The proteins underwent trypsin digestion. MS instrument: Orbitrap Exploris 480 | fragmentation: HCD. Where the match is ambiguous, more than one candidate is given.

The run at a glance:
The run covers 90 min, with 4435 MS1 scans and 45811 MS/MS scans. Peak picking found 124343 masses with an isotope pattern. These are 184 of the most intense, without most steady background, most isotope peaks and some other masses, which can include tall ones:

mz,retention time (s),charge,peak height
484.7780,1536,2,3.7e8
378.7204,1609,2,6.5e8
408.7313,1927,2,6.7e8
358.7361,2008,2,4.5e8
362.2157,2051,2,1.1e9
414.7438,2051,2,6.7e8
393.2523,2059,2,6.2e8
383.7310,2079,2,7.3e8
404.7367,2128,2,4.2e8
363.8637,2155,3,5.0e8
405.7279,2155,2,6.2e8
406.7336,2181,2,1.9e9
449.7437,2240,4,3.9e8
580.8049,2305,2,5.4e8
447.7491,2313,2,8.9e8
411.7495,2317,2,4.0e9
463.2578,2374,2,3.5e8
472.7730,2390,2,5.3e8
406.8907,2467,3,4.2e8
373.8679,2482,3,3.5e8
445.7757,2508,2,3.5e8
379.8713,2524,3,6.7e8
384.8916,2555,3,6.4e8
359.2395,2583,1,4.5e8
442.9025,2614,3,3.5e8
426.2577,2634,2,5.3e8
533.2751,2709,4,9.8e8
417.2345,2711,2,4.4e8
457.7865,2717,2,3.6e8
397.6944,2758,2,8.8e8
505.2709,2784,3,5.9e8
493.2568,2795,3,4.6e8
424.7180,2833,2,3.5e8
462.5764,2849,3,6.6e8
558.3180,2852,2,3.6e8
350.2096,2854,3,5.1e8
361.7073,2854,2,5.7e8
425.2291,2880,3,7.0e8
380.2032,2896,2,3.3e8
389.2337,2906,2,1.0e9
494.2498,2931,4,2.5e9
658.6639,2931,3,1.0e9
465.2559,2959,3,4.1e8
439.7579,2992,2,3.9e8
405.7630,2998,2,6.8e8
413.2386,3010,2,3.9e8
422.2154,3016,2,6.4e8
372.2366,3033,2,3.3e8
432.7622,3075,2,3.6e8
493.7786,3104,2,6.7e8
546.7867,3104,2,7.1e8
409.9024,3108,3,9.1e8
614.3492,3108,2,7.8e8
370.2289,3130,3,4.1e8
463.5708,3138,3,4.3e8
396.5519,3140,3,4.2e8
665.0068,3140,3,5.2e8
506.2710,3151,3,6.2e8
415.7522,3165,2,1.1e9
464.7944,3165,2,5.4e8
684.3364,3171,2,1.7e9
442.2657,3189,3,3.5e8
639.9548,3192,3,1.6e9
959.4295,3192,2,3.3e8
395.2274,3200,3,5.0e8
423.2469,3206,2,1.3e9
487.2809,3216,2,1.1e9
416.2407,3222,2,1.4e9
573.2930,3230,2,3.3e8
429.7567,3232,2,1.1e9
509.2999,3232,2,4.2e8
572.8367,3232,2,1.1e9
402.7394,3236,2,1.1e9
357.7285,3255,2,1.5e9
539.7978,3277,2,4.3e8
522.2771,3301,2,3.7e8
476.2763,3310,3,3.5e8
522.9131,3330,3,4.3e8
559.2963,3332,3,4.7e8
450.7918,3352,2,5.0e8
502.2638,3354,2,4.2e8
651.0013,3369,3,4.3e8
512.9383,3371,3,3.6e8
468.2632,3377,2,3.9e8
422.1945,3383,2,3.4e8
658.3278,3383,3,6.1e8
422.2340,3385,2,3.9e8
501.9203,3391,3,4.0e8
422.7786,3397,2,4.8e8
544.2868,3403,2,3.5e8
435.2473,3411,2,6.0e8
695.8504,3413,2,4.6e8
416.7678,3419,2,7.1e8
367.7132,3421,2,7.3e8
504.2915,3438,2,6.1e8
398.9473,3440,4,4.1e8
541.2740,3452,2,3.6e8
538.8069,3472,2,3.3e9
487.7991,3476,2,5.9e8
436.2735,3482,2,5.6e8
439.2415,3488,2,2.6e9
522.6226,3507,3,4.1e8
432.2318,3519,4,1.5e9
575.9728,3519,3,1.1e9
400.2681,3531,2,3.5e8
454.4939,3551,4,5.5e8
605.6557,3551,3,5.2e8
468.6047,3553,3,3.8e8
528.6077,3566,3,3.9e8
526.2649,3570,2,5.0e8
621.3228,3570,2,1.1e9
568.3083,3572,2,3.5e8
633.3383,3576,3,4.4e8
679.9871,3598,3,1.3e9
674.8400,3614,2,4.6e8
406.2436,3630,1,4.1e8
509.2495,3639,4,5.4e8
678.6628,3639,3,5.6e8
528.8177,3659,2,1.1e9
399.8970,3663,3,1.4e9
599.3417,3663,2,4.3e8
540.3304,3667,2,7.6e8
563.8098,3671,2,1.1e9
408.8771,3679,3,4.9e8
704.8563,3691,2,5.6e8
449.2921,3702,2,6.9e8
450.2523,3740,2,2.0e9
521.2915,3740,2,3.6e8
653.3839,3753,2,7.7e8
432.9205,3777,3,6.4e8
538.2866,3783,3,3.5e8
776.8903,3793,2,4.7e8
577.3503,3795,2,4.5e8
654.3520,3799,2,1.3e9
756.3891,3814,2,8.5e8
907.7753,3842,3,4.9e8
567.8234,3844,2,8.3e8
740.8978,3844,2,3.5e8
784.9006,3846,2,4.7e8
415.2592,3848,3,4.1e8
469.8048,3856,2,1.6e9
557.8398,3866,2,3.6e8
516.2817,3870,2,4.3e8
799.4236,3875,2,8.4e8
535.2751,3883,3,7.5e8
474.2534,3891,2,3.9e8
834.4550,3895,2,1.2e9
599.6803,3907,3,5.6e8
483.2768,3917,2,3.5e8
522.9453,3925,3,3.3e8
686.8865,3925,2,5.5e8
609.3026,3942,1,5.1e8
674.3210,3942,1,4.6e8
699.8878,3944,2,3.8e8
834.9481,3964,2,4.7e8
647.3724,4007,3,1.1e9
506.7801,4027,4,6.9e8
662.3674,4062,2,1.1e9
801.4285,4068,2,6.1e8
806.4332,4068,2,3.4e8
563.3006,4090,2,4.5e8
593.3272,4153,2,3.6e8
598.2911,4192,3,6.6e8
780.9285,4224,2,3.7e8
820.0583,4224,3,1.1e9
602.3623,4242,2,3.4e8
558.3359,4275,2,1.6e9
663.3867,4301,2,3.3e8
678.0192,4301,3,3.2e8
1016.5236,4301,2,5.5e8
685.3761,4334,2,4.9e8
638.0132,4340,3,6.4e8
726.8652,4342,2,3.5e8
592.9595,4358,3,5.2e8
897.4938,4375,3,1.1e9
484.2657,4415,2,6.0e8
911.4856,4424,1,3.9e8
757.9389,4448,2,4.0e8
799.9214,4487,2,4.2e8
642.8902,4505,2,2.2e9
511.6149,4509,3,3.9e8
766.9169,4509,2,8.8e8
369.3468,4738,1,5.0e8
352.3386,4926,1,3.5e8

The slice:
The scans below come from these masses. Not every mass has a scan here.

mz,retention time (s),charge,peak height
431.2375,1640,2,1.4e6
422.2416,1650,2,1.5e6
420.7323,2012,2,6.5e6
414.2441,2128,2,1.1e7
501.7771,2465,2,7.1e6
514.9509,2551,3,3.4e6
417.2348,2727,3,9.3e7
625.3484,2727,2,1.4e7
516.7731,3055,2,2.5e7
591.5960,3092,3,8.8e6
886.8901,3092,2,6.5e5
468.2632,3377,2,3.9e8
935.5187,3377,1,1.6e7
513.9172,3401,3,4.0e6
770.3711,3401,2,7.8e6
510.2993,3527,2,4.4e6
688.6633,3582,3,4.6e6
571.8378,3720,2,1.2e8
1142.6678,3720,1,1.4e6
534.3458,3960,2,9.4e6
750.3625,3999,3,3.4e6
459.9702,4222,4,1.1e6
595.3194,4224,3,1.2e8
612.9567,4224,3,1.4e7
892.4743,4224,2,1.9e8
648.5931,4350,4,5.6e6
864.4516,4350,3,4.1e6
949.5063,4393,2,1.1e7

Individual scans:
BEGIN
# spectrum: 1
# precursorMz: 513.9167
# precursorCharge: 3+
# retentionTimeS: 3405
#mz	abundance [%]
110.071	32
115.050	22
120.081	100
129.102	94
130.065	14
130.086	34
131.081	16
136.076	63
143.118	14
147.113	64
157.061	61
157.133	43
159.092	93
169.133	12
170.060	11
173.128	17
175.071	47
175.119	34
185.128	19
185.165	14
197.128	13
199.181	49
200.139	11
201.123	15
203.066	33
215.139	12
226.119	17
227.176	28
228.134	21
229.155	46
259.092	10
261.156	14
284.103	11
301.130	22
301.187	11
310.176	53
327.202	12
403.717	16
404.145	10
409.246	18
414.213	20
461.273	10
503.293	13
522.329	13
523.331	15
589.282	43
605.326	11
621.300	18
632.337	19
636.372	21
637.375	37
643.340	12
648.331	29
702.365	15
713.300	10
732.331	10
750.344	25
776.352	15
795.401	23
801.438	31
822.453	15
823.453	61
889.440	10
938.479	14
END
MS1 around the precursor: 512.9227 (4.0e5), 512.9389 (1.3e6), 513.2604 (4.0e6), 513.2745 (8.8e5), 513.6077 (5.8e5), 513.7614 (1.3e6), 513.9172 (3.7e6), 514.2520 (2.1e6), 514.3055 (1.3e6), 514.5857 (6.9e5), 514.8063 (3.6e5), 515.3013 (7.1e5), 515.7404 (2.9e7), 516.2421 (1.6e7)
Shortlist:
  AIEEYAIEC(+57.02)SLNK - very strong
Marked peaks: y1-H2O 129.102; y1-NH3 130.086; y2++ 131.081; Y immonium 136.076; y1 147.113; a2 157.133; b2 185.128; y2 261.156; y4 461.273; y5 621.300; y6-H2O 732.331; y6 750.344

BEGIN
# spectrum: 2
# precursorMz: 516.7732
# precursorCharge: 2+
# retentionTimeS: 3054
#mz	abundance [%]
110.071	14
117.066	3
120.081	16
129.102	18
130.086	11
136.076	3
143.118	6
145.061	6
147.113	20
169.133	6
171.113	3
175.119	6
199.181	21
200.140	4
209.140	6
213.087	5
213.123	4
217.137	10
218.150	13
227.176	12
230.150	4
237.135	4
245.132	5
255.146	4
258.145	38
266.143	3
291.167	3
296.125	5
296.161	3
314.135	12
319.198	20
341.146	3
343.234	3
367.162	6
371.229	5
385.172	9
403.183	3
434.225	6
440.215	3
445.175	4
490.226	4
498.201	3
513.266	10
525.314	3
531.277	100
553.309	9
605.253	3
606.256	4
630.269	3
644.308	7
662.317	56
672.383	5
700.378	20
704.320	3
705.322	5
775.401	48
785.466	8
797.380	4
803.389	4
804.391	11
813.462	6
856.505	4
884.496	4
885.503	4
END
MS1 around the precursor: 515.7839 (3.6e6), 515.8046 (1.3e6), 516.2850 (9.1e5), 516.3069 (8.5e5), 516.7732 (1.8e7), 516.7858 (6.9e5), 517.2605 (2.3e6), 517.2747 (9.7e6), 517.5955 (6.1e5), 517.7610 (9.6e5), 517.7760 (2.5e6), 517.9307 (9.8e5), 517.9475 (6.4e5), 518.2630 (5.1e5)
Shortlist:
  SGIIMPDTAK - very strong
Marked peaks: a2 117.066; y1-H2O 129.102; y1-NH3 130.086; int. GI-CO 143.118; b2 145.061; y1 147.113; int. GI 171.113; int. II-CO 199.181; y2-H2O 200.140; int. PD 213.087; int. IM-CO 217.137; y2 218.150; int. II 227.176; a3 230.150; int. IM 245.132; b3 258.145; y5++ 266.143; int. PDT-H2O 296.125; int. PDT 314.135; y3 319.198; a4 343.234; b4 371.229; int. PDTA 385.172; y4 434.225; int. MPDT 445.175; y5-H2O 513.266; y5 531.277; y6-H2O 644.308; y6 662.317; y7 775.401; b8-H2O 797.380

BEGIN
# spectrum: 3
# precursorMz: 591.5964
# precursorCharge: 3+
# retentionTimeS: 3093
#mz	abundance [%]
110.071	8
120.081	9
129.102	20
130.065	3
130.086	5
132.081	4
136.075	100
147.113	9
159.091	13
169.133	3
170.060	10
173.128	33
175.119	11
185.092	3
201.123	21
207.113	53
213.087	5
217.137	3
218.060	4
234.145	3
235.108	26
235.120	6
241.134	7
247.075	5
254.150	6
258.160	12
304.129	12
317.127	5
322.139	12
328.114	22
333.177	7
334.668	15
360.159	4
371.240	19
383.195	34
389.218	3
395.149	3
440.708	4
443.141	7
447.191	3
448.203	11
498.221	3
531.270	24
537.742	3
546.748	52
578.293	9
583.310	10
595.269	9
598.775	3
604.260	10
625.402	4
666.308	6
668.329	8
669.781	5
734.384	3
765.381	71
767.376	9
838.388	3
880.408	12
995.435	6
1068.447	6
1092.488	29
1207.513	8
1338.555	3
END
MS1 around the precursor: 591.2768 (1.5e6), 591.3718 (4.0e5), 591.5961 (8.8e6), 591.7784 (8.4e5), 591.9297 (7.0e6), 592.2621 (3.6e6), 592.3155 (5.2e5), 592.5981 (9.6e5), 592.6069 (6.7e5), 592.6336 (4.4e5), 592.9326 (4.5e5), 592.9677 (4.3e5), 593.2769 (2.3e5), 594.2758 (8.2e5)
Shortlist:
  YASLMDPDDPHC(+57.02)PVR - very strong
Marked peaks: H immonium 110.071; Y immonium 136.075; int. SL-CO 173.128; y1 175.119; int. DP-CO 185.092; int. SL 201.123; a2 207.113; int. DP 213.087; b2 235.108; int. PH 235.120; int. MD 247.075; b3-H2O 304.129; b3 322.139; int. DPD 328.114; y5++ 334.668; int. LMD 360.159; y3 371.240; y6++ 383.195; int. PHC(+57.02) 395.149; y7++ 440.708; int. DPDD 443.141; int. SLMD 447.191; y8++ 498.221; y4 531.270; y9-H2O++ 537.742; y9++ 546.748; y10++ 604.260; y5 668.329; y11++ 669.781; y6 765.381; y7 880.408; y8 995.435; y9 1092.488; y10 1207.513; y11 1338.555

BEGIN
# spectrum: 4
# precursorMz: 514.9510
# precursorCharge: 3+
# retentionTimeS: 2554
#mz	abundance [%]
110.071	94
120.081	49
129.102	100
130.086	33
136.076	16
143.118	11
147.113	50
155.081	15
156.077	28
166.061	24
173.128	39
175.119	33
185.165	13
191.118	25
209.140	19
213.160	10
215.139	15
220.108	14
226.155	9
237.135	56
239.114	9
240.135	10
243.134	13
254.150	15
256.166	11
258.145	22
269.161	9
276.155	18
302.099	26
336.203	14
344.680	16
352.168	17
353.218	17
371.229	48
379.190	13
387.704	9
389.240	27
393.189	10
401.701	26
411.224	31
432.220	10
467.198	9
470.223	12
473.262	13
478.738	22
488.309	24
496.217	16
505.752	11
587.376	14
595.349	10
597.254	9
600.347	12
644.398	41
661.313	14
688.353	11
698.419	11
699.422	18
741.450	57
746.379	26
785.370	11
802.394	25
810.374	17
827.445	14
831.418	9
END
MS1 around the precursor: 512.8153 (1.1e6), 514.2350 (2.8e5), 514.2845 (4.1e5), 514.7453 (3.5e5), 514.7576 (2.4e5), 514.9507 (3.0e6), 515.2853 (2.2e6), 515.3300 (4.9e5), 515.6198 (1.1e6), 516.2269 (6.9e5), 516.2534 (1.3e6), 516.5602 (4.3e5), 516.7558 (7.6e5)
Shortlist:
  VHVHTNNPGVVLEK - very strong
Marked peaks: H immonium 110.071; y1-H2O 129.102; y1-NH3 130.086; y1 147.113; int. PG 155.081; int. VL-CO 185.165; a2 209.140; int. VL 213.160; int. LE-CO 215.139; b2 237.135; int. HT 239.114; int. LE 243.134; int. PGV 254.150; int. GVV 256.166; y2-H2O 258.145; y2 276.155; b3 336.203; b6++ 344.680; int. PGVV 353.218; y7++ 371.229; y3 389.240; b7-NH3++ 393.189; b7++ 401.701; int. HTNN 467.198; b9-NH3++ 470.223; b4 473.262; b9++ 478.738; y4 488.309; y5 587.376; int. PGVVLE 595.349; y6 644.398; b6 688.353; y7 741.450; b7-NH3 785.370; b7 802.394

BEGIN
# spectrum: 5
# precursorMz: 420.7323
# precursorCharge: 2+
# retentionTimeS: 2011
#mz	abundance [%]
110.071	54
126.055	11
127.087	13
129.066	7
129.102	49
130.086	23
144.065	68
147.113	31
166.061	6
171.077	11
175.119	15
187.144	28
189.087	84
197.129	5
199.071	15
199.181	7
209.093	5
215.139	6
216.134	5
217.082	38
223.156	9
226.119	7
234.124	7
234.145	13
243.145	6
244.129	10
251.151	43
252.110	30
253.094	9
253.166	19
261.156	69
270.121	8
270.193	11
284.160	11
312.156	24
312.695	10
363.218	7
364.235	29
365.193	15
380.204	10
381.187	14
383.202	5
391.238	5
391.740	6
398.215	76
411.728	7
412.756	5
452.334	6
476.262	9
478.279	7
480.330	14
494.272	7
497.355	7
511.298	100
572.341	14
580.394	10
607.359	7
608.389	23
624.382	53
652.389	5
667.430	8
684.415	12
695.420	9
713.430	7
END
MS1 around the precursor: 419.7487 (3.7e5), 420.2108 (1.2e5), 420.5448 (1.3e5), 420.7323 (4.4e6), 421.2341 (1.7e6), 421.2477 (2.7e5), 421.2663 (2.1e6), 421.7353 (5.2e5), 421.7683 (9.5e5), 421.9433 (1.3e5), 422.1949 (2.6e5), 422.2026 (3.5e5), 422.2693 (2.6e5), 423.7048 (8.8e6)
Shortlist:
  DTILHNK - very strong
Marked peaks: H immonium 110.071; y1-H2O 129.102; y1-NH3 130.086; y1 147.113; int. TI-CO 187.144; a2 189.087; int. TI-H2O 197.129; b2-H2O 199.071; int. TI 215.139; b2 217.082; int. LH-CO 223.156; y2-H2O 243.145; y2-NH3 244.129; int. LH 251.151; int. HN 252.110; y2 261.156; b3-H2O 312.156; y5++ 312.695; y6++ 363.218; int. ILH 364.235; int. LHN 365.193; y3-H2O 380.204; y3-NH3 381.187; y3 398.215; parent-H2O++ 411.728; int. ILHN 478.279; y4-NH3 494.272; y4 511.298; y5-NH3 607.359; y5 624.382

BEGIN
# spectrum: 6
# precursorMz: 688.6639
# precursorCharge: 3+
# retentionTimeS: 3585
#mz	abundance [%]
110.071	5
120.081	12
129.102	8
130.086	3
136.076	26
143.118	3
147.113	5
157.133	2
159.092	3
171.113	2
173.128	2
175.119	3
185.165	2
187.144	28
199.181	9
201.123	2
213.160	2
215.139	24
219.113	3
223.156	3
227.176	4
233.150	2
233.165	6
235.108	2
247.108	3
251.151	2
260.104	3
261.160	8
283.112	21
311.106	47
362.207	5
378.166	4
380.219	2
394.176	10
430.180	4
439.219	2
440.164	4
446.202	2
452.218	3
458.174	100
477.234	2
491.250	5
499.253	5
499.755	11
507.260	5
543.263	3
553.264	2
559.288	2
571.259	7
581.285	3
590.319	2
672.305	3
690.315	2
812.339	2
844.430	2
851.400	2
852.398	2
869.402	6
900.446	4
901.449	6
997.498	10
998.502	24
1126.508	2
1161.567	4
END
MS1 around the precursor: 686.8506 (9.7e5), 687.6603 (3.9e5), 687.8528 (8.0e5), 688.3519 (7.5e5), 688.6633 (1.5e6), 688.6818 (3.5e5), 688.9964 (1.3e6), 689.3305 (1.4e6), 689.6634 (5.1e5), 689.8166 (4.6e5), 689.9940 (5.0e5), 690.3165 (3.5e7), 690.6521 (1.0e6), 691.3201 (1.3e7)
Shortlist:
  IITIMADENGHPDYEAFK - weak
Marked peaks: H immonium 110.071; F immonium 120.081; y1-H2O 129.102; y1-NH3 130.086; Y immonium 136.076; y1 147.113; a2 199.181; b2 227.176; y6-NH3++ 378.166; y4-NH3 477.234; y14++ 812.339; y7-H2O 851.400; y7-H2O M+1 852.398; y7 869.402

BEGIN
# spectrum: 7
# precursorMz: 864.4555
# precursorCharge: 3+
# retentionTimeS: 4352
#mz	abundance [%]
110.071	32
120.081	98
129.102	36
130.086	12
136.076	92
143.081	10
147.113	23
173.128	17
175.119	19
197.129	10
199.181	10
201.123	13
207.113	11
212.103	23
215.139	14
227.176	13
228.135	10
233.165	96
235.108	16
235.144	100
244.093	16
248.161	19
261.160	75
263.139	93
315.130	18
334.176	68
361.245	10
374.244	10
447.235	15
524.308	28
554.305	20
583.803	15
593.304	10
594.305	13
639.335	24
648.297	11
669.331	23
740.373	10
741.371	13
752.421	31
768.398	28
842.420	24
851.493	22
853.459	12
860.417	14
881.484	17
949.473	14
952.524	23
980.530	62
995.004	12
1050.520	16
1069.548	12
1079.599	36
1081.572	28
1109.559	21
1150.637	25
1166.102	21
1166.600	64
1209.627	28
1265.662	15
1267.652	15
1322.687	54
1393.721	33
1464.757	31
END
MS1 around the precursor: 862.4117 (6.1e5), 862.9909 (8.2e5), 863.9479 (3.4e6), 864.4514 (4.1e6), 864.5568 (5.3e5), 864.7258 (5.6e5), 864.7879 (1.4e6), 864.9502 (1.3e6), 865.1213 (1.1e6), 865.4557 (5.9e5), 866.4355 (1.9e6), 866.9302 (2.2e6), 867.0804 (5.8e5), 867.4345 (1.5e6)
Shortlist:
  FLLTQGVLHTGDEVEALVDEHLR - very strong
Marked peaks: H immonium 110.071; F immonium 120.081; y1 175.119; a2 233.165; b2 261.160; b3 374.244; y4 554.305; y5 669.331; y13++ 741.371; y6 768.398; y15++ 860.417; y7 881.484; y8 952.524; y18++ 995.004; y19-NH3++ 1050.520; y9 1081.572; y20++ 1109.559; y21++ 1166.102; b12-NH3 1265.662; b13-H2O 1393.721

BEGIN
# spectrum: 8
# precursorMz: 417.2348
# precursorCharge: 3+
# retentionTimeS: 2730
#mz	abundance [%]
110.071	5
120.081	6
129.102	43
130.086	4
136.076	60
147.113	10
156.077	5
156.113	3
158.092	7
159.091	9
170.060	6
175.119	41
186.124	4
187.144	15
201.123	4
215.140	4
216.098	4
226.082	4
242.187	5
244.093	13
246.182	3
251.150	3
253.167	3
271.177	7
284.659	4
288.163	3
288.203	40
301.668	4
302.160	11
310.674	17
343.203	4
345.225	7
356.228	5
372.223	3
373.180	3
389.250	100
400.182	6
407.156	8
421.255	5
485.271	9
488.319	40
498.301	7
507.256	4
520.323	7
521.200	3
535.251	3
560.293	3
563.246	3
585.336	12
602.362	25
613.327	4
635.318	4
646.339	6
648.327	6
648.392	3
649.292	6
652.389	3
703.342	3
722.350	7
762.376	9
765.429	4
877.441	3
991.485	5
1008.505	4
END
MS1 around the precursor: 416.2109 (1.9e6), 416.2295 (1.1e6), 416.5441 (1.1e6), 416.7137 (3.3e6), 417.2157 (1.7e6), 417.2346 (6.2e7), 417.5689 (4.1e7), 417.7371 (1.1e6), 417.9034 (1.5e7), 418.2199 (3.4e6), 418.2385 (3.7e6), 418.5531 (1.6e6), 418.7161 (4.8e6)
Shortlist:
  LKNEYNVTIR - very strong
Marked peaks: Y immonium 136.076; y1-NH3 158.092; y1 175.119; y3-H2O++ 186.124; int. TI-CO 187.144; int. VT 201.123; int. TI 215.140; int. NE-CO 216.098; int. NE-H2O 226.082; b2 242.187; int. NE 244.093; y2-NH3 271.177; y2 288.203; b3 356.228; y3-NH3 372.223; b6-NH3++ 373.180; y3 389.250; int. NEY 407.156; b4 485.271; y4 488.319; int. NEYN 521.200; int. KNEY 535.251; y9-NH3++ 560.293; y5-NH3 585.336; y5 602.362; b5 648.327; b6 762.376; y6 765.429; y7-NH3 877.441; y8-NH3 991.485; y8 1008.505

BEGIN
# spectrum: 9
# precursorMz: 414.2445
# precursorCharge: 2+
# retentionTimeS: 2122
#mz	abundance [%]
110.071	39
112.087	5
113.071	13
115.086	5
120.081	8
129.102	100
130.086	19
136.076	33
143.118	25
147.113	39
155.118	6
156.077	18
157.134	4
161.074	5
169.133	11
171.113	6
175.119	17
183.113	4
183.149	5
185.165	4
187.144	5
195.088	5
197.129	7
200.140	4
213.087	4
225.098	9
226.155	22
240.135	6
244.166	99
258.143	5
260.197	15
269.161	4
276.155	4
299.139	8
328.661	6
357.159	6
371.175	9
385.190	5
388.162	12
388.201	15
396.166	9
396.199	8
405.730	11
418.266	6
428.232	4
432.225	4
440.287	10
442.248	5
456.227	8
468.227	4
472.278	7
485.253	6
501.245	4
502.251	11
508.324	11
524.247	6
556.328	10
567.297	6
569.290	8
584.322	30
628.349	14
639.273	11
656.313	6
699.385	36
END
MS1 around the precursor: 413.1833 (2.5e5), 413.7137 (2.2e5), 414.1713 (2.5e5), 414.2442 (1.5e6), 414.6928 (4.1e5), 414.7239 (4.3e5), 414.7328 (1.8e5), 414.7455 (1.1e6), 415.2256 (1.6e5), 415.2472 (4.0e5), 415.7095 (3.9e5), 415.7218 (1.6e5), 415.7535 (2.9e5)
Shortlist:
  KAGMPVPK - very strong
Marked peaks: y1-H2O 129.102; y1-NH3 130.086; y1 147.113; b2-NH3 183.113; b2 200.140; y2-H2O 226.155; b3-NH3 240.135; y2 244.166; int. AGMP 357.159; b4-NH3 371.175; int. GMPV 385.190; b4 388.201; parent-NH3++ 405.730; y4 440.287; b5-NH3 468.227; b5 485.253; a6 556.328; b6-NH3 567.297; b6 584.322; y6 628.349; y7 699.385

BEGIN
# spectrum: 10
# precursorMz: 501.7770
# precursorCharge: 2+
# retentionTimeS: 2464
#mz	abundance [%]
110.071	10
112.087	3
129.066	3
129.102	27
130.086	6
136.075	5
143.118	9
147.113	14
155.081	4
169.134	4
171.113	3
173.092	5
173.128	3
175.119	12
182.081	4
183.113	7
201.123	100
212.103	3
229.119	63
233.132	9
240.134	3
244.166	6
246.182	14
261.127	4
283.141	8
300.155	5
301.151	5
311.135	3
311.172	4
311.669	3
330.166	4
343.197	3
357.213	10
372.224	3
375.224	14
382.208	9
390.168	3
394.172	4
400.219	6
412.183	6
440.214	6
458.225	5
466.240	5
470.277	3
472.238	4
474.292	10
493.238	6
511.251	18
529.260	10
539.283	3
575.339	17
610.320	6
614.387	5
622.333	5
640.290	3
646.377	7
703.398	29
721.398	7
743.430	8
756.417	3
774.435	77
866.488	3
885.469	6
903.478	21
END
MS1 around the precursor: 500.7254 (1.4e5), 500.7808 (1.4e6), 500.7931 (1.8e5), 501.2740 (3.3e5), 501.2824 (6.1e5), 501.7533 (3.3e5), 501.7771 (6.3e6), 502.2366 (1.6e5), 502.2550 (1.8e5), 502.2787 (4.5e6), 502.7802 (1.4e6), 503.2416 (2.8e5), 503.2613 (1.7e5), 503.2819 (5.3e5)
Shortlist: unassigned

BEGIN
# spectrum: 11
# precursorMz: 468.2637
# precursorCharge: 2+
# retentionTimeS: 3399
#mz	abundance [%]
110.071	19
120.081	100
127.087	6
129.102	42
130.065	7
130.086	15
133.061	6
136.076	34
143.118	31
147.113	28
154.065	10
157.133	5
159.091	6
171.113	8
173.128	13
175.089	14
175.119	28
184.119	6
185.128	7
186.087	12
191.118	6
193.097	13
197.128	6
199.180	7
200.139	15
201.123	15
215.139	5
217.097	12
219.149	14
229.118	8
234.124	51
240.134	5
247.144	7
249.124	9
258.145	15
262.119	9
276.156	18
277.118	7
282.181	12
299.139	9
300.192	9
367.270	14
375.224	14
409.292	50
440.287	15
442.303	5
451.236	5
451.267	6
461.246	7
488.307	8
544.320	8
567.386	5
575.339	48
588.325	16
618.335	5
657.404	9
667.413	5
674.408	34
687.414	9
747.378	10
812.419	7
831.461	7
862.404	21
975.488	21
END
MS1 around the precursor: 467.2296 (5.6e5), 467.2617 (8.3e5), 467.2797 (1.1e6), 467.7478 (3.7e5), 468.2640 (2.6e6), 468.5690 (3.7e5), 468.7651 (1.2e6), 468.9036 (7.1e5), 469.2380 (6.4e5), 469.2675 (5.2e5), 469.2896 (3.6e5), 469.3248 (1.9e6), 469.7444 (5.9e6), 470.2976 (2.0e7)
Shortlist:
  NFVSLVEK - very strong
Marked peaks: F immonium 120.081; y1-H2O 129.102; y1-NH3 130.086; y1 147.113; a2 234.124; y2-H2O 258.145; b2 262.119; y2 276.156; int. VSL-H2O 282.181; int. VSL 300.192; y3 375.224; y4 488.307; y5 575.339; y6 674.408

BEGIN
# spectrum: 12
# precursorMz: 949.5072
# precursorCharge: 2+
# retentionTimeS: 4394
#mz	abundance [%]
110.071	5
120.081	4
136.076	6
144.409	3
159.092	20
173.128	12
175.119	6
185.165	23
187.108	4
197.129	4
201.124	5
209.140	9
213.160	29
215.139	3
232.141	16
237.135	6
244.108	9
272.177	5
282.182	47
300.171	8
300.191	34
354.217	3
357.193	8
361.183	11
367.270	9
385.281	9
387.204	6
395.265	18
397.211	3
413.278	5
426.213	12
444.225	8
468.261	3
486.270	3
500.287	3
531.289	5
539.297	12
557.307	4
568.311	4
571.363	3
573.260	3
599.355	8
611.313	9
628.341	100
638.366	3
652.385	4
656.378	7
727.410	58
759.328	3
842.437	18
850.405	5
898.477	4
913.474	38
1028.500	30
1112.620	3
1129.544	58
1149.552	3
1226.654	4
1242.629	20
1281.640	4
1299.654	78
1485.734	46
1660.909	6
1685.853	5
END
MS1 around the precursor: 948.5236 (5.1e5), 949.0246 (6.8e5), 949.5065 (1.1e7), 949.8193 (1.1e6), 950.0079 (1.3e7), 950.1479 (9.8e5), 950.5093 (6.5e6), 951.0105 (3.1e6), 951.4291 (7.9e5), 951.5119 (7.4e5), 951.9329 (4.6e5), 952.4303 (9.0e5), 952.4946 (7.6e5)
Shortlist:
  LVSIWGLTDADVPGIEGR - very strong
Marked peaks: W immonium 159.092; int. SI-CO 173.128; y1 175.119; a2 185.165; int. VS 187.108; int. VP 197.129; int. SI 201.124; b2 213.160; int. LT 215.139; y2 232.141; int. WG 244.108; int. IW-CO 272.177; b3-H2O 282.182; int. IW 300.171; b3 300.191; int. IWG 357.193; y3 361.183; a4 385.281; int. SIW 387.204; b4-H2O 395.265; int. PGIE 397.211; b4 413.278; int. SIWG 444.225; int. VSIW 486.270; y5 531.289; a5 571.363; b5 599.355; y6-NH3 611.313; y6 628.341; b6-H2O 638.366; b6 656.378; y7 727.410; y8 842.437; y9 913.474; y10 1028.500; y11 1129.544; y12 1242.629; y13-H2O 1281.640; y13 1299.654; y14 1485.734; y16 1685.853

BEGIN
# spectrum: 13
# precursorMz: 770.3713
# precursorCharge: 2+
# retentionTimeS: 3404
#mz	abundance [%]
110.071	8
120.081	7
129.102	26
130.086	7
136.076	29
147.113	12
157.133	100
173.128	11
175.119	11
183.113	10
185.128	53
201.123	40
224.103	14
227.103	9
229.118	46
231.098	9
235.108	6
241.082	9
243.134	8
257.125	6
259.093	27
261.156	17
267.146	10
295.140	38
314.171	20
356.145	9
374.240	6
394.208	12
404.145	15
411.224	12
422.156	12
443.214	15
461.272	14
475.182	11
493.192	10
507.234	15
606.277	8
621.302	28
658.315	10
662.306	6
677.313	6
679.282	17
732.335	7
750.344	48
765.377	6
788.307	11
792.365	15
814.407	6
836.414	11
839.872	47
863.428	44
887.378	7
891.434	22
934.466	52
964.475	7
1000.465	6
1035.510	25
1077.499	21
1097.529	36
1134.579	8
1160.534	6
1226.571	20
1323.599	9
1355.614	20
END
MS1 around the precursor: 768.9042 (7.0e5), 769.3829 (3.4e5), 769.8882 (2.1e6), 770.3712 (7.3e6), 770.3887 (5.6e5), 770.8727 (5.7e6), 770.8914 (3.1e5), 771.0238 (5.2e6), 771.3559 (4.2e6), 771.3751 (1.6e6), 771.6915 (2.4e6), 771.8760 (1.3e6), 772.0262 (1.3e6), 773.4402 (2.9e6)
Same neutral mass as scan 1, in a different charge state and at about the same time. The peaks in common include that scan's b2, y1, y2, y4, y5 and y6.
Shortlist:
  AIEEYAIEC(+57.02)SLNK - very strong
Marked peaks: y1-H2O 129.102; y1-NH3 130.086; Y immonium 136.076; y1 147.113; a2 157.133; int. SL-CO 173.128; int. SL-H2O 183.113; b2 185.128; int. SL 201.123; int. EE-CO 231.098; int. YA 235.108; int. EE-H2O 241.082; int. IE 243.134; int. EE 259.093; y2 261.156; b3 314.171; y3 374.240; int. EEY-H2O 404.145; int. EEY 422.156; b4 443.214; y4 461.272; int. EEYA 493.192; b5 606.277; y5 621.302; b6 677.313; y6-H2O 732.335; y6 750.344; y7 863.428; y8 934.466; y9 1097.529; y10 1226.571; y11 1355.614

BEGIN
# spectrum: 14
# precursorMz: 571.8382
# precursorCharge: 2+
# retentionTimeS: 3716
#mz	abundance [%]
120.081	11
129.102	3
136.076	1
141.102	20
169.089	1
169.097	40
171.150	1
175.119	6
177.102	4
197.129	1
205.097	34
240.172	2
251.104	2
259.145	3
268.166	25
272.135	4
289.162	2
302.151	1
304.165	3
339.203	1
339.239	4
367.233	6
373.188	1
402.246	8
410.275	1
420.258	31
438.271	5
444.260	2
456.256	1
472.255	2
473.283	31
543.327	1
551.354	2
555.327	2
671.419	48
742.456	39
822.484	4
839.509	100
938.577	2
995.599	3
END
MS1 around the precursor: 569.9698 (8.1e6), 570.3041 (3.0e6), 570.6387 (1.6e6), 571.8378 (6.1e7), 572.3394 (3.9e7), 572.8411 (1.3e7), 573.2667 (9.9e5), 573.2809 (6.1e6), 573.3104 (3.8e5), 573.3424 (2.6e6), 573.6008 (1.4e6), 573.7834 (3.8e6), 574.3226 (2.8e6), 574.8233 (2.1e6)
Shortlist:
  FGVPAVVAINR - very strong
Marked peaks: F immonium 120.081; int. PA-CO 141.102; int. PA 169.097; y1 175.119; a2 177.102; int. VP 197.129; b2 205.097; int. VPA 268.166; y2-NH3 272.135; y2 289.162; b3 304.165; int. VPAV 367.233; y3 402.246; y8++ 420.258; int. PAVVA 438.271; a5 444.260; y4-NH3 456.256; b5 472.255; y4 473.283; int. PAVVAI 551.354; y5-NH3 555.327; y6 671.419; y7 742.456; y8-NH3 822.484; y8 839.509; y9 938.577; y10 995.599

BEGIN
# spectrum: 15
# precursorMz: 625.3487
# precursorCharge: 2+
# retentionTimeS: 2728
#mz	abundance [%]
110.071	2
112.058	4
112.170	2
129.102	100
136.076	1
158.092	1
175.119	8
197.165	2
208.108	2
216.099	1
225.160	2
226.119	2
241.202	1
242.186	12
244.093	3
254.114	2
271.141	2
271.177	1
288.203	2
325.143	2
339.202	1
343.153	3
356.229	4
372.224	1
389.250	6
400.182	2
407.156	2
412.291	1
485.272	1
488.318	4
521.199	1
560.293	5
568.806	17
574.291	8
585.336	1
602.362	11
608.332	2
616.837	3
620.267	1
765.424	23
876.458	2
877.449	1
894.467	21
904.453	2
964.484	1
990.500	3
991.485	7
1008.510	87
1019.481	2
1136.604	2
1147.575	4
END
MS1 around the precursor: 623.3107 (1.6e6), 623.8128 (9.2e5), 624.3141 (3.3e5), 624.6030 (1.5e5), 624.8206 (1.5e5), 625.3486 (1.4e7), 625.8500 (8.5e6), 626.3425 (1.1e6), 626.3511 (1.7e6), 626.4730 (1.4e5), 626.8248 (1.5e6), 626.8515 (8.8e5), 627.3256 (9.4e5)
Same neutral mass as scan 8, in a different charge state and at about the same time. Shared peaks include scan 8's b4, y1, y2, y3, y4, y5, y6 and y8.
Shortlist:
  LKNEYNVTIR - very strong
Marked peaks: Y immonium 136.076; y1-NH3 158.092; y1 175.119; int. NE-CO 216.099; b2-NH3 225.160; b2 242.186; int. NE 244.093; y2-NH3 271.177; y2 288.203; b3-NH3 339.202; b3 356.229; y3-NH3 372.224; y3 389.250; int. NEY 407.156; b4 485.272; y4 488.318; int. NEYN 521.199; y9-NH3++ 560.293; y9++ 568.806; y5-NH3 585.336; y5 602.362; parent-NH3++ 616.837; y6 765.424; y7-H2O 876.458; y7 894.467; y8-H2O 990.500; y8-NH3 991.485; y8 1008.510; y9 1136.604

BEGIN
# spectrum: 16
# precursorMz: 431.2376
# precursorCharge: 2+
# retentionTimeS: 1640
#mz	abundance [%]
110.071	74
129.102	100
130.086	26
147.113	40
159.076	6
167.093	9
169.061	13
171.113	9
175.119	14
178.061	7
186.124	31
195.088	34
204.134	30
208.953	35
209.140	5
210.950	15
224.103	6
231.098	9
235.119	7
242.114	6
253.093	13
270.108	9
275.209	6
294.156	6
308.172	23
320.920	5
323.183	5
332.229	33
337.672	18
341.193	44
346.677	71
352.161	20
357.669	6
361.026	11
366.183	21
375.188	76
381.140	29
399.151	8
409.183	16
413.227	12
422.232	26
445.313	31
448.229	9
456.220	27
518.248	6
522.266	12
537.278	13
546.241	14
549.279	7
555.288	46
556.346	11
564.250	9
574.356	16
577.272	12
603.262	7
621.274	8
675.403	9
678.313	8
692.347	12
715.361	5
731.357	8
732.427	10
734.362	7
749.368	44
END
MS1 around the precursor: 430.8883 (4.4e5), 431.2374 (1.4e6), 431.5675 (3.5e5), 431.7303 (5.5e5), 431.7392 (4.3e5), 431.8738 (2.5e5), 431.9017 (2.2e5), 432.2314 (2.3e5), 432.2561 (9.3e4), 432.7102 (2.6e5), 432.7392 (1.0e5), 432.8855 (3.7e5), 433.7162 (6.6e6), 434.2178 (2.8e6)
Shortlist:
  EGTELGKK - very strong
Marked peaks: y1-H2O 129.102; y1-NH3 130.086; y1 147.113; a2 159.076; b2-H2O 169.061; b3-H2O 270.108; y2 275.209; y3 332.229; b4-H2O 399.151; parent-H2O++ 422.232; y4 445.313; y5-H2O 556.346; y5 574.356; y6 675.403; b7 715.361; y7 732.427

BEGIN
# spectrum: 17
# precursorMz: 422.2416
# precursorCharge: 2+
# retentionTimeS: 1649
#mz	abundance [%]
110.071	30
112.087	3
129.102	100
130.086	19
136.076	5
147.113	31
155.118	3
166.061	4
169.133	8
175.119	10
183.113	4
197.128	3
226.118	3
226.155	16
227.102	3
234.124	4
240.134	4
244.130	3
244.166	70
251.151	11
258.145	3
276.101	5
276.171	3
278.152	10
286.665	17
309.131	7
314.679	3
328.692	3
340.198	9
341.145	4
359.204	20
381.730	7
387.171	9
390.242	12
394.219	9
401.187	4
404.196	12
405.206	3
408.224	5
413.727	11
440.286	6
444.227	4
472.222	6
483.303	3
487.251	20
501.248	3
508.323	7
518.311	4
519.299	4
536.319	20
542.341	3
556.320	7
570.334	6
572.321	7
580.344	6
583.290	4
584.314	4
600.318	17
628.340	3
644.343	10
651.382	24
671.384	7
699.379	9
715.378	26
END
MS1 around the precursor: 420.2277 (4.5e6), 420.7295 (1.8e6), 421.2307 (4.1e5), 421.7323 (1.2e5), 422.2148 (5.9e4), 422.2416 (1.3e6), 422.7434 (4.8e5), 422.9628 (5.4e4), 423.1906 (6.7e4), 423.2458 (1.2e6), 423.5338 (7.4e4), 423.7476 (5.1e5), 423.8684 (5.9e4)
Against scan 9, this peptide measures about 15.99 Da heavier. Recurring here: scan 9's y1, y2 and y4. Shifted by that mass: that scan's b4 to 404.196, b5 to 501.248, b6 to 600.318, y6 to 644.343, y7 to 715.378.
Shortlist:
  KAGM(+15.99)PVPK - very strong
Marked peaks: y1-H2O 129.102; y1-NH3 130.086; y1 147.113; b2-NH3 183.113; y2-H2O 226.155; b3-NH3 240.134; y2 244.166; int. AGM(+15.99) 276.101; b4-CH4SO 340.198; b4-NH3 387.171; parent-CH4SO++ 390.242; int. GM(+15.99)PV 401.187; b4 404.196; parent-NH3++ 413.727; y4 440.286; b5 501.248; b6-CH4SO 536.319; a6 572.321; y6-CH4SO 580.344; b6-NH3 583.290; b6 600.318; y6 644.343; y7-CH4SO 651.382; y7 715.378

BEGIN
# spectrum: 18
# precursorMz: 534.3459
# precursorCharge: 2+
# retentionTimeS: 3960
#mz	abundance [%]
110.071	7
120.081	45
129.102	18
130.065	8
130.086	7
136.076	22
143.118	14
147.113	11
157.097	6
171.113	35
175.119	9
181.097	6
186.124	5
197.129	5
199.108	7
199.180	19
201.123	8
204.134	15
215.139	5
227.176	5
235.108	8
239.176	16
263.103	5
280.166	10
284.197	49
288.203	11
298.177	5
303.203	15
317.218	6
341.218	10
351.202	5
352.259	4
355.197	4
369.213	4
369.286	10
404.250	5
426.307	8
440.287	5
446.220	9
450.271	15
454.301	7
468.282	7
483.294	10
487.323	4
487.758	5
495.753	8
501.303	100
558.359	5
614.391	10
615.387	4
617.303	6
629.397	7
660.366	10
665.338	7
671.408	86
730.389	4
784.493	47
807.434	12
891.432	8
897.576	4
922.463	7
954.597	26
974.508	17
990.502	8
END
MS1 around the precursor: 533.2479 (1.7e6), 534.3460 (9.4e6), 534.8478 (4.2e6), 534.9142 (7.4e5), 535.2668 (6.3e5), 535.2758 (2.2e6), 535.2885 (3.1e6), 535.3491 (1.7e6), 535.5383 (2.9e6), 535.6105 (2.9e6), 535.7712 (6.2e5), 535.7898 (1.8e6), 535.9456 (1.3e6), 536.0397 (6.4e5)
Shortlist:
  IGLIGLPTVGK - very strong
Marked peaks: y1-H2O 129.102; y1-NH3 130.086; a2 143.118; y1 147.113; int. VG 157.097; b2 171.113; int. PT-H2O 181.097; y2-H2O 186.124; int. PT 199.108; int. LI-CO 199.180; int. TV 201.123; y2 204.134; int. LI 227.176; int. PTV-H2O 280.166; b3 284.197; int. PTV 298.177; y3 303.203; int. GLIG 341.218; int. PTVG 355.197; int. GLPT 369.213; y4 404.250; a5 426.307; y9-H2O++ 440.287; b5 454.301; y5-H2O 483.294; y5 501.303; y6 614.391; y7 671.408; y8 784.493; y9 897.576; y10 954.597

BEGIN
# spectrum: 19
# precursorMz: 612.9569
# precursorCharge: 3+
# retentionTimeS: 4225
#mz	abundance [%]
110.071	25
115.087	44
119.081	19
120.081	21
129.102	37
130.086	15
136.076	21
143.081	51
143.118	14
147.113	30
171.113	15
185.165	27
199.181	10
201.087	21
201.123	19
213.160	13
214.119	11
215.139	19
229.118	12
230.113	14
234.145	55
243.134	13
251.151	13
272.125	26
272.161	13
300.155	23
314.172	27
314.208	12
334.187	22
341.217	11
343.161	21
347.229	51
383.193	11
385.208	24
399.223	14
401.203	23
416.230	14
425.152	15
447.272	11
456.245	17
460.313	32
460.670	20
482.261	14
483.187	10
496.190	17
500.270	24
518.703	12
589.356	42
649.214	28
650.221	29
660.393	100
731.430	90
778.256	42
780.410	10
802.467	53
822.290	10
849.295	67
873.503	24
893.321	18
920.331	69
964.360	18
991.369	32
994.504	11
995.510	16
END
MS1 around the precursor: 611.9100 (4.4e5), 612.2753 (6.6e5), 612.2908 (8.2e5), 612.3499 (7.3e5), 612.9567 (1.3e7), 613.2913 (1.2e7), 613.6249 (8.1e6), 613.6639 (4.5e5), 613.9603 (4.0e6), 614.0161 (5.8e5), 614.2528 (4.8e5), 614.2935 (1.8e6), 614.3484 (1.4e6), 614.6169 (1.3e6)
Shortlist:
  LVNTPDEAAAAAAEILSK with an iron(III) ion in place of three protons (+52.911 Da) (unlocalised) - strong
Marked peaks: y1-H2O 129.102; y1-NH3 130.086; y1 147.113; a2 185.165; b2 213.160; int. AAA 214.119; y2 234.145; int. EAA 272.125; int. AEI 314.172; int. ILS 314.208; int. EAAA 343.161; y3 347.229; int. AAEI 385.208; y4 460.313; y5 589.356; y6 660.393; y7 731.430; y8 802.467; b7 822.290; y9 873.503; b8 893.321; b9 964.360

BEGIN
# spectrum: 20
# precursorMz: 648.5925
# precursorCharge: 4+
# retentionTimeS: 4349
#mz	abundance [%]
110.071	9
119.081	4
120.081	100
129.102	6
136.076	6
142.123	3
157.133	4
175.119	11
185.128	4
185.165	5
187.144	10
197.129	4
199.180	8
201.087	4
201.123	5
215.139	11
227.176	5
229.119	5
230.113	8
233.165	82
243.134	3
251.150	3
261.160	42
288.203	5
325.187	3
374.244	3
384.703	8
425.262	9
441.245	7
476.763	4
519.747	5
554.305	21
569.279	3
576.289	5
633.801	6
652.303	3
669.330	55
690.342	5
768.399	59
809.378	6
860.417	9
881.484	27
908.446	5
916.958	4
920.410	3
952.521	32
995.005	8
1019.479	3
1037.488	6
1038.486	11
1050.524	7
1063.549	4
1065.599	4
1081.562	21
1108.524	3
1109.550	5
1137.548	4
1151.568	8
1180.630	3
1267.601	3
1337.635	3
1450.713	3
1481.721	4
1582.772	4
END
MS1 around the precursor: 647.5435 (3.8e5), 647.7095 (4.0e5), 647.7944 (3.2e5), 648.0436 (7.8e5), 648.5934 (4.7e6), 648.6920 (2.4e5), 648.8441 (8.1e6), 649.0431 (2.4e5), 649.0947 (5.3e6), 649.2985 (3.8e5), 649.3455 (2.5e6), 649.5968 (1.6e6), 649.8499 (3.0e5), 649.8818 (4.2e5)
The same neutral mass as scan 7, in a different charge state and at about the same time. The peaks in common include that scan's y5, y6, y7, y8, y9, y15++, y18++ and y20++.
Shortlist:
  FLLTQGVLHTGDEVEALVDEHLR - very strong
Marked peaks: H immonium 110.071; F immonium 120.081; int. AL-CO 157.133; y1 175.119; int. AL 185.128; int. LT-CO 187.144; int. LT-H2O 197.129; int. LL-CO 199.180; int. EA 201.087; int. EV-CO 201.123; int. LT 215.139; int. LL 227.176; int. EV 229.119; int. TQ 230.113; a2 233.165; int. LH 251.150; b2 261.160; y2 288.203; b3 374.244; y6++ 384.703; y3 425.262; y7++ 441.245; y8++ 476.763; y4 554.305; y5-NH3 652.303; y5 669.330; y6 768.399; y15++ 860.417; y7 881.484; y16-NH3++ 908.446; y16++ 916.958; y8 952.521; y18++ 995.005; y19-NH3++ 1050.524; y9-H2O 1063.549; y9 1081.562; y20++ 1109.550; y10 1180.630; y13 1481.721; y14 1582.772

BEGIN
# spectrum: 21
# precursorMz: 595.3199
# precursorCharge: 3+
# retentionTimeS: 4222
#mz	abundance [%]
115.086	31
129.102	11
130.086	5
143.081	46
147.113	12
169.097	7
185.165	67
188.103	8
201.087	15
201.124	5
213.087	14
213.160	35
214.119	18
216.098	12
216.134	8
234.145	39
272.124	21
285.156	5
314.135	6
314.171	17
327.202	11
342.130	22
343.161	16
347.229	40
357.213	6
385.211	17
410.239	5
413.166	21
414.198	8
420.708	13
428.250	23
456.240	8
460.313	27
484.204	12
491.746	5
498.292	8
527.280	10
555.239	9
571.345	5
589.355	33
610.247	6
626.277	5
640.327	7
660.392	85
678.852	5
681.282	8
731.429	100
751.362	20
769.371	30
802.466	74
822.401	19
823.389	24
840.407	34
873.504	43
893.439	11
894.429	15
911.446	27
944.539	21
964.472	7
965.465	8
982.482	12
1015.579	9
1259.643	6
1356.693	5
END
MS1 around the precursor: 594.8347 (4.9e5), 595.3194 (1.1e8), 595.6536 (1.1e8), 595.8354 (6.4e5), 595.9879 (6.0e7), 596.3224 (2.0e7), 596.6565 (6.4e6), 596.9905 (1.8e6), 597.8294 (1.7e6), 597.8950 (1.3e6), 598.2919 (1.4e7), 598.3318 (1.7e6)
Relative to scan 19, this peptide measures about 52.91 Da lighter. The peaks in common include that scan's y2, y3, y4, y5, y6, y7, y8 and y9. Moved by the same mass: that scan's b7 to 769.371, b8 to 840.407, b9 to 911.446.
Shortlist:
  LVNTPDEAAAAAAEILSK - very strong
Marked peaks: int. AA-CO 115.086; y1-H2O 129.102; y1-NH3 130.086; int. AA 143.081; y1 147.113; a2 185.165; int. NT-CO 188.103; int. EA 201.087; int. LS 201.124; int. PD 213.087; b2 213.160; int. VN 214.119; int. NT 216.098; y2-H2O 216.134; y2 234.145; int. EAA 272.124; int. AAAA 285.156; int. TPD 314.135; int. AEI 314.171; b3 327.202; int. PDE 342.130; int. EAAA 343.161; y3 347.229; y7-H2O++ 357.213; int. AAEI 385.211; b4-H2O 410.239; int. PDEA 413.166; b4 428.250; y4 460.313; int. PDEAA 484.204; int. PDEAAA 555.239; y5-H2O 571.345; y5 589.355; b6 640.327; y6 660.392; y14++ 678.852; y7 731.429; b7-H2O 751.362; b7 769.371; y8 802.466; b8-H2O 822.401; b8-NH3 823.389; b8 840.407; y9 873.504; b9-H2O 893.439; b9 911.446; y10 944.539; b10-H2O 964.472; b10-NH3 965.465; b10 982.482; y11 1015.579; y13 1259.643; y14 1356.693

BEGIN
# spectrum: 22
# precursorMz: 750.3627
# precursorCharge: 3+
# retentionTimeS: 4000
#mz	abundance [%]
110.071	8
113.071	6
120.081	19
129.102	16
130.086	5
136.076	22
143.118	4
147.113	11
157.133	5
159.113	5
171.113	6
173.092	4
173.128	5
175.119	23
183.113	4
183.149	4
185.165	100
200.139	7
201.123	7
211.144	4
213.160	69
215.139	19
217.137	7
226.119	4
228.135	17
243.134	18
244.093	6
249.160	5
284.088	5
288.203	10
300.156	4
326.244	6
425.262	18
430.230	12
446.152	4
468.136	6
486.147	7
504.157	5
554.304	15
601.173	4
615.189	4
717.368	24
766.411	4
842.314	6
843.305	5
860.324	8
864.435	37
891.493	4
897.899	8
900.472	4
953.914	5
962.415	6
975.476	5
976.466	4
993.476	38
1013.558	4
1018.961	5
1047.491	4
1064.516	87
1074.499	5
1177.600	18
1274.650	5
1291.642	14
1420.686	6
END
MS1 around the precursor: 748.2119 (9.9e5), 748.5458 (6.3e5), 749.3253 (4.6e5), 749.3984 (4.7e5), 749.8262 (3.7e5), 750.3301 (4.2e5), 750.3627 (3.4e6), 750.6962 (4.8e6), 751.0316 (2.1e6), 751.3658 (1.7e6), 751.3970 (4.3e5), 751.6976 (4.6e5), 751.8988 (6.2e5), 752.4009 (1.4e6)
Shortlist:
  IVIEGDSDENIAEFYEHLR - very strong
Marked peaks: H immonium 110.071; F immonium 120.081; Y immonium 136.076; y1 175.119; a2 185.165; int. NI-CO 200.139; b2 213.160; int. IE-CO 215.139; int. NI 228.135; int. IE 243.134; int. EN 244.093; y2 288.203; int. IEG 300.156; b3 326.244; y3 425.262; int. SDEN 446.152; y4 554.304; y5 717.368; y6 864.435; y15++ 897.899; y16-NH3++ 953.914; y16++ 962.415; y7-H2O 975.476; y7 993.476; y17++ 1018.961; y8-NH3 1047.491; y8 1064.516; y9 1177.600; y10 1291.642; y11 1420.686

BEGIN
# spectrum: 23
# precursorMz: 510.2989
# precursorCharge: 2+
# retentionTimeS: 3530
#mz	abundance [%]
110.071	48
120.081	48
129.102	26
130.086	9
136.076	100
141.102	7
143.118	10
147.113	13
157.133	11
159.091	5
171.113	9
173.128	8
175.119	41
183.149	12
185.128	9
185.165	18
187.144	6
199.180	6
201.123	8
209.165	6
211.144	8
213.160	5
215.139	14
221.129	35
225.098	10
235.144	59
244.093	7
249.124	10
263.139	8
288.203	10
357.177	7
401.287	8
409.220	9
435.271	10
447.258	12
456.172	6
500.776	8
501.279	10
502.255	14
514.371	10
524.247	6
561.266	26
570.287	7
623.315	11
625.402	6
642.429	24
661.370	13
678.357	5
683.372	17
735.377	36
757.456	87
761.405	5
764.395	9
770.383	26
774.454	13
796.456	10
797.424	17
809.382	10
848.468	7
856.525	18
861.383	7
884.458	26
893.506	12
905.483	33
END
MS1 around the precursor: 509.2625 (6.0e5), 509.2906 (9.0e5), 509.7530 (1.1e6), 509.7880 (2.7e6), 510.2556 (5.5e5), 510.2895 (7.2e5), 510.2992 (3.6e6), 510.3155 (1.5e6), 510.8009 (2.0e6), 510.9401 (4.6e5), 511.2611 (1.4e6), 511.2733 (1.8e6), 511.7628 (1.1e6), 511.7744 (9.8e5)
Shortlist:
  YVDQLLLR - very strong
Marked peaks: Y immonium 136.076; y1 175.119; a2 235.144; b2 263.139; y2 288.203; int. DQL 357.177; y3 401.287; y4 514.371; y5-NH3 625.402; y5 642.429; y6 757.456; y7 856.525

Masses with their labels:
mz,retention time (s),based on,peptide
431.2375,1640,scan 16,EGTELGKK
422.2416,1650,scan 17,KAGM(+15.99)PVPK
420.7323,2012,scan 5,DTILHNK
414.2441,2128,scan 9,KAGMPVPK
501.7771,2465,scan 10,not assigned
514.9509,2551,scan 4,VHVHTNNPGVVLEK
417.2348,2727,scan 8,LKNEYNVTIR
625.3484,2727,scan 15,LKNEYNVTIR
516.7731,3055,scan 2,SGIIMPDTAK
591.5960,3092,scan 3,YASLMDPDDPHC(+57.02)PVR
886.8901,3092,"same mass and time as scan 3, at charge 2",YASLMDPDDPHC(+57.02)PVR
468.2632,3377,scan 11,NFVSLVEK
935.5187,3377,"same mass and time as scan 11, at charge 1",NFVSLVEK
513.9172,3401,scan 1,AIEEYAIEC(+57.02)SLNK
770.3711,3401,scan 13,AIEEYAIEC(+57.02)SLNK
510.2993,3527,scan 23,YVDQLLLR
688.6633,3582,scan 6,IITIMADENGHPDYEAFK (uncertain)
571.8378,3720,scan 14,FGVPAVVAINR
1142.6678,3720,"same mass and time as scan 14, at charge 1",FGVPAVVAINR
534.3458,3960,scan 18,IGLIGLPTVGK
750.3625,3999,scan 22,IVIEGDSDENIAEFYEHLR
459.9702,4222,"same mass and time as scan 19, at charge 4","LVNTPDEAAAAAAEILSK, carrying an iron(III) ion in place of three protons (+52.911 Da) at an undetermined site"
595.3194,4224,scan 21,LVNTPDEAAAAAAEILSK
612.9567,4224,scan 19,"LVNTPDEAAAAAAEILSK plus an iron(III) ion in place of three protons (+52.911 Da), site not determined"
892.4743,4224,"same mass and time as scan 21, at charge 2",LVNTPDEAAAAAAEILSK
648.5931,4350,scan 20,FLLTQGVLHTGDEVEALVDEHLR
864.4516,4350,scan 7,FLLTQGVLHTGDEVEALVDEHLR
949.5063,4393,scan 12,LVSIWGLTDADVPGIEGR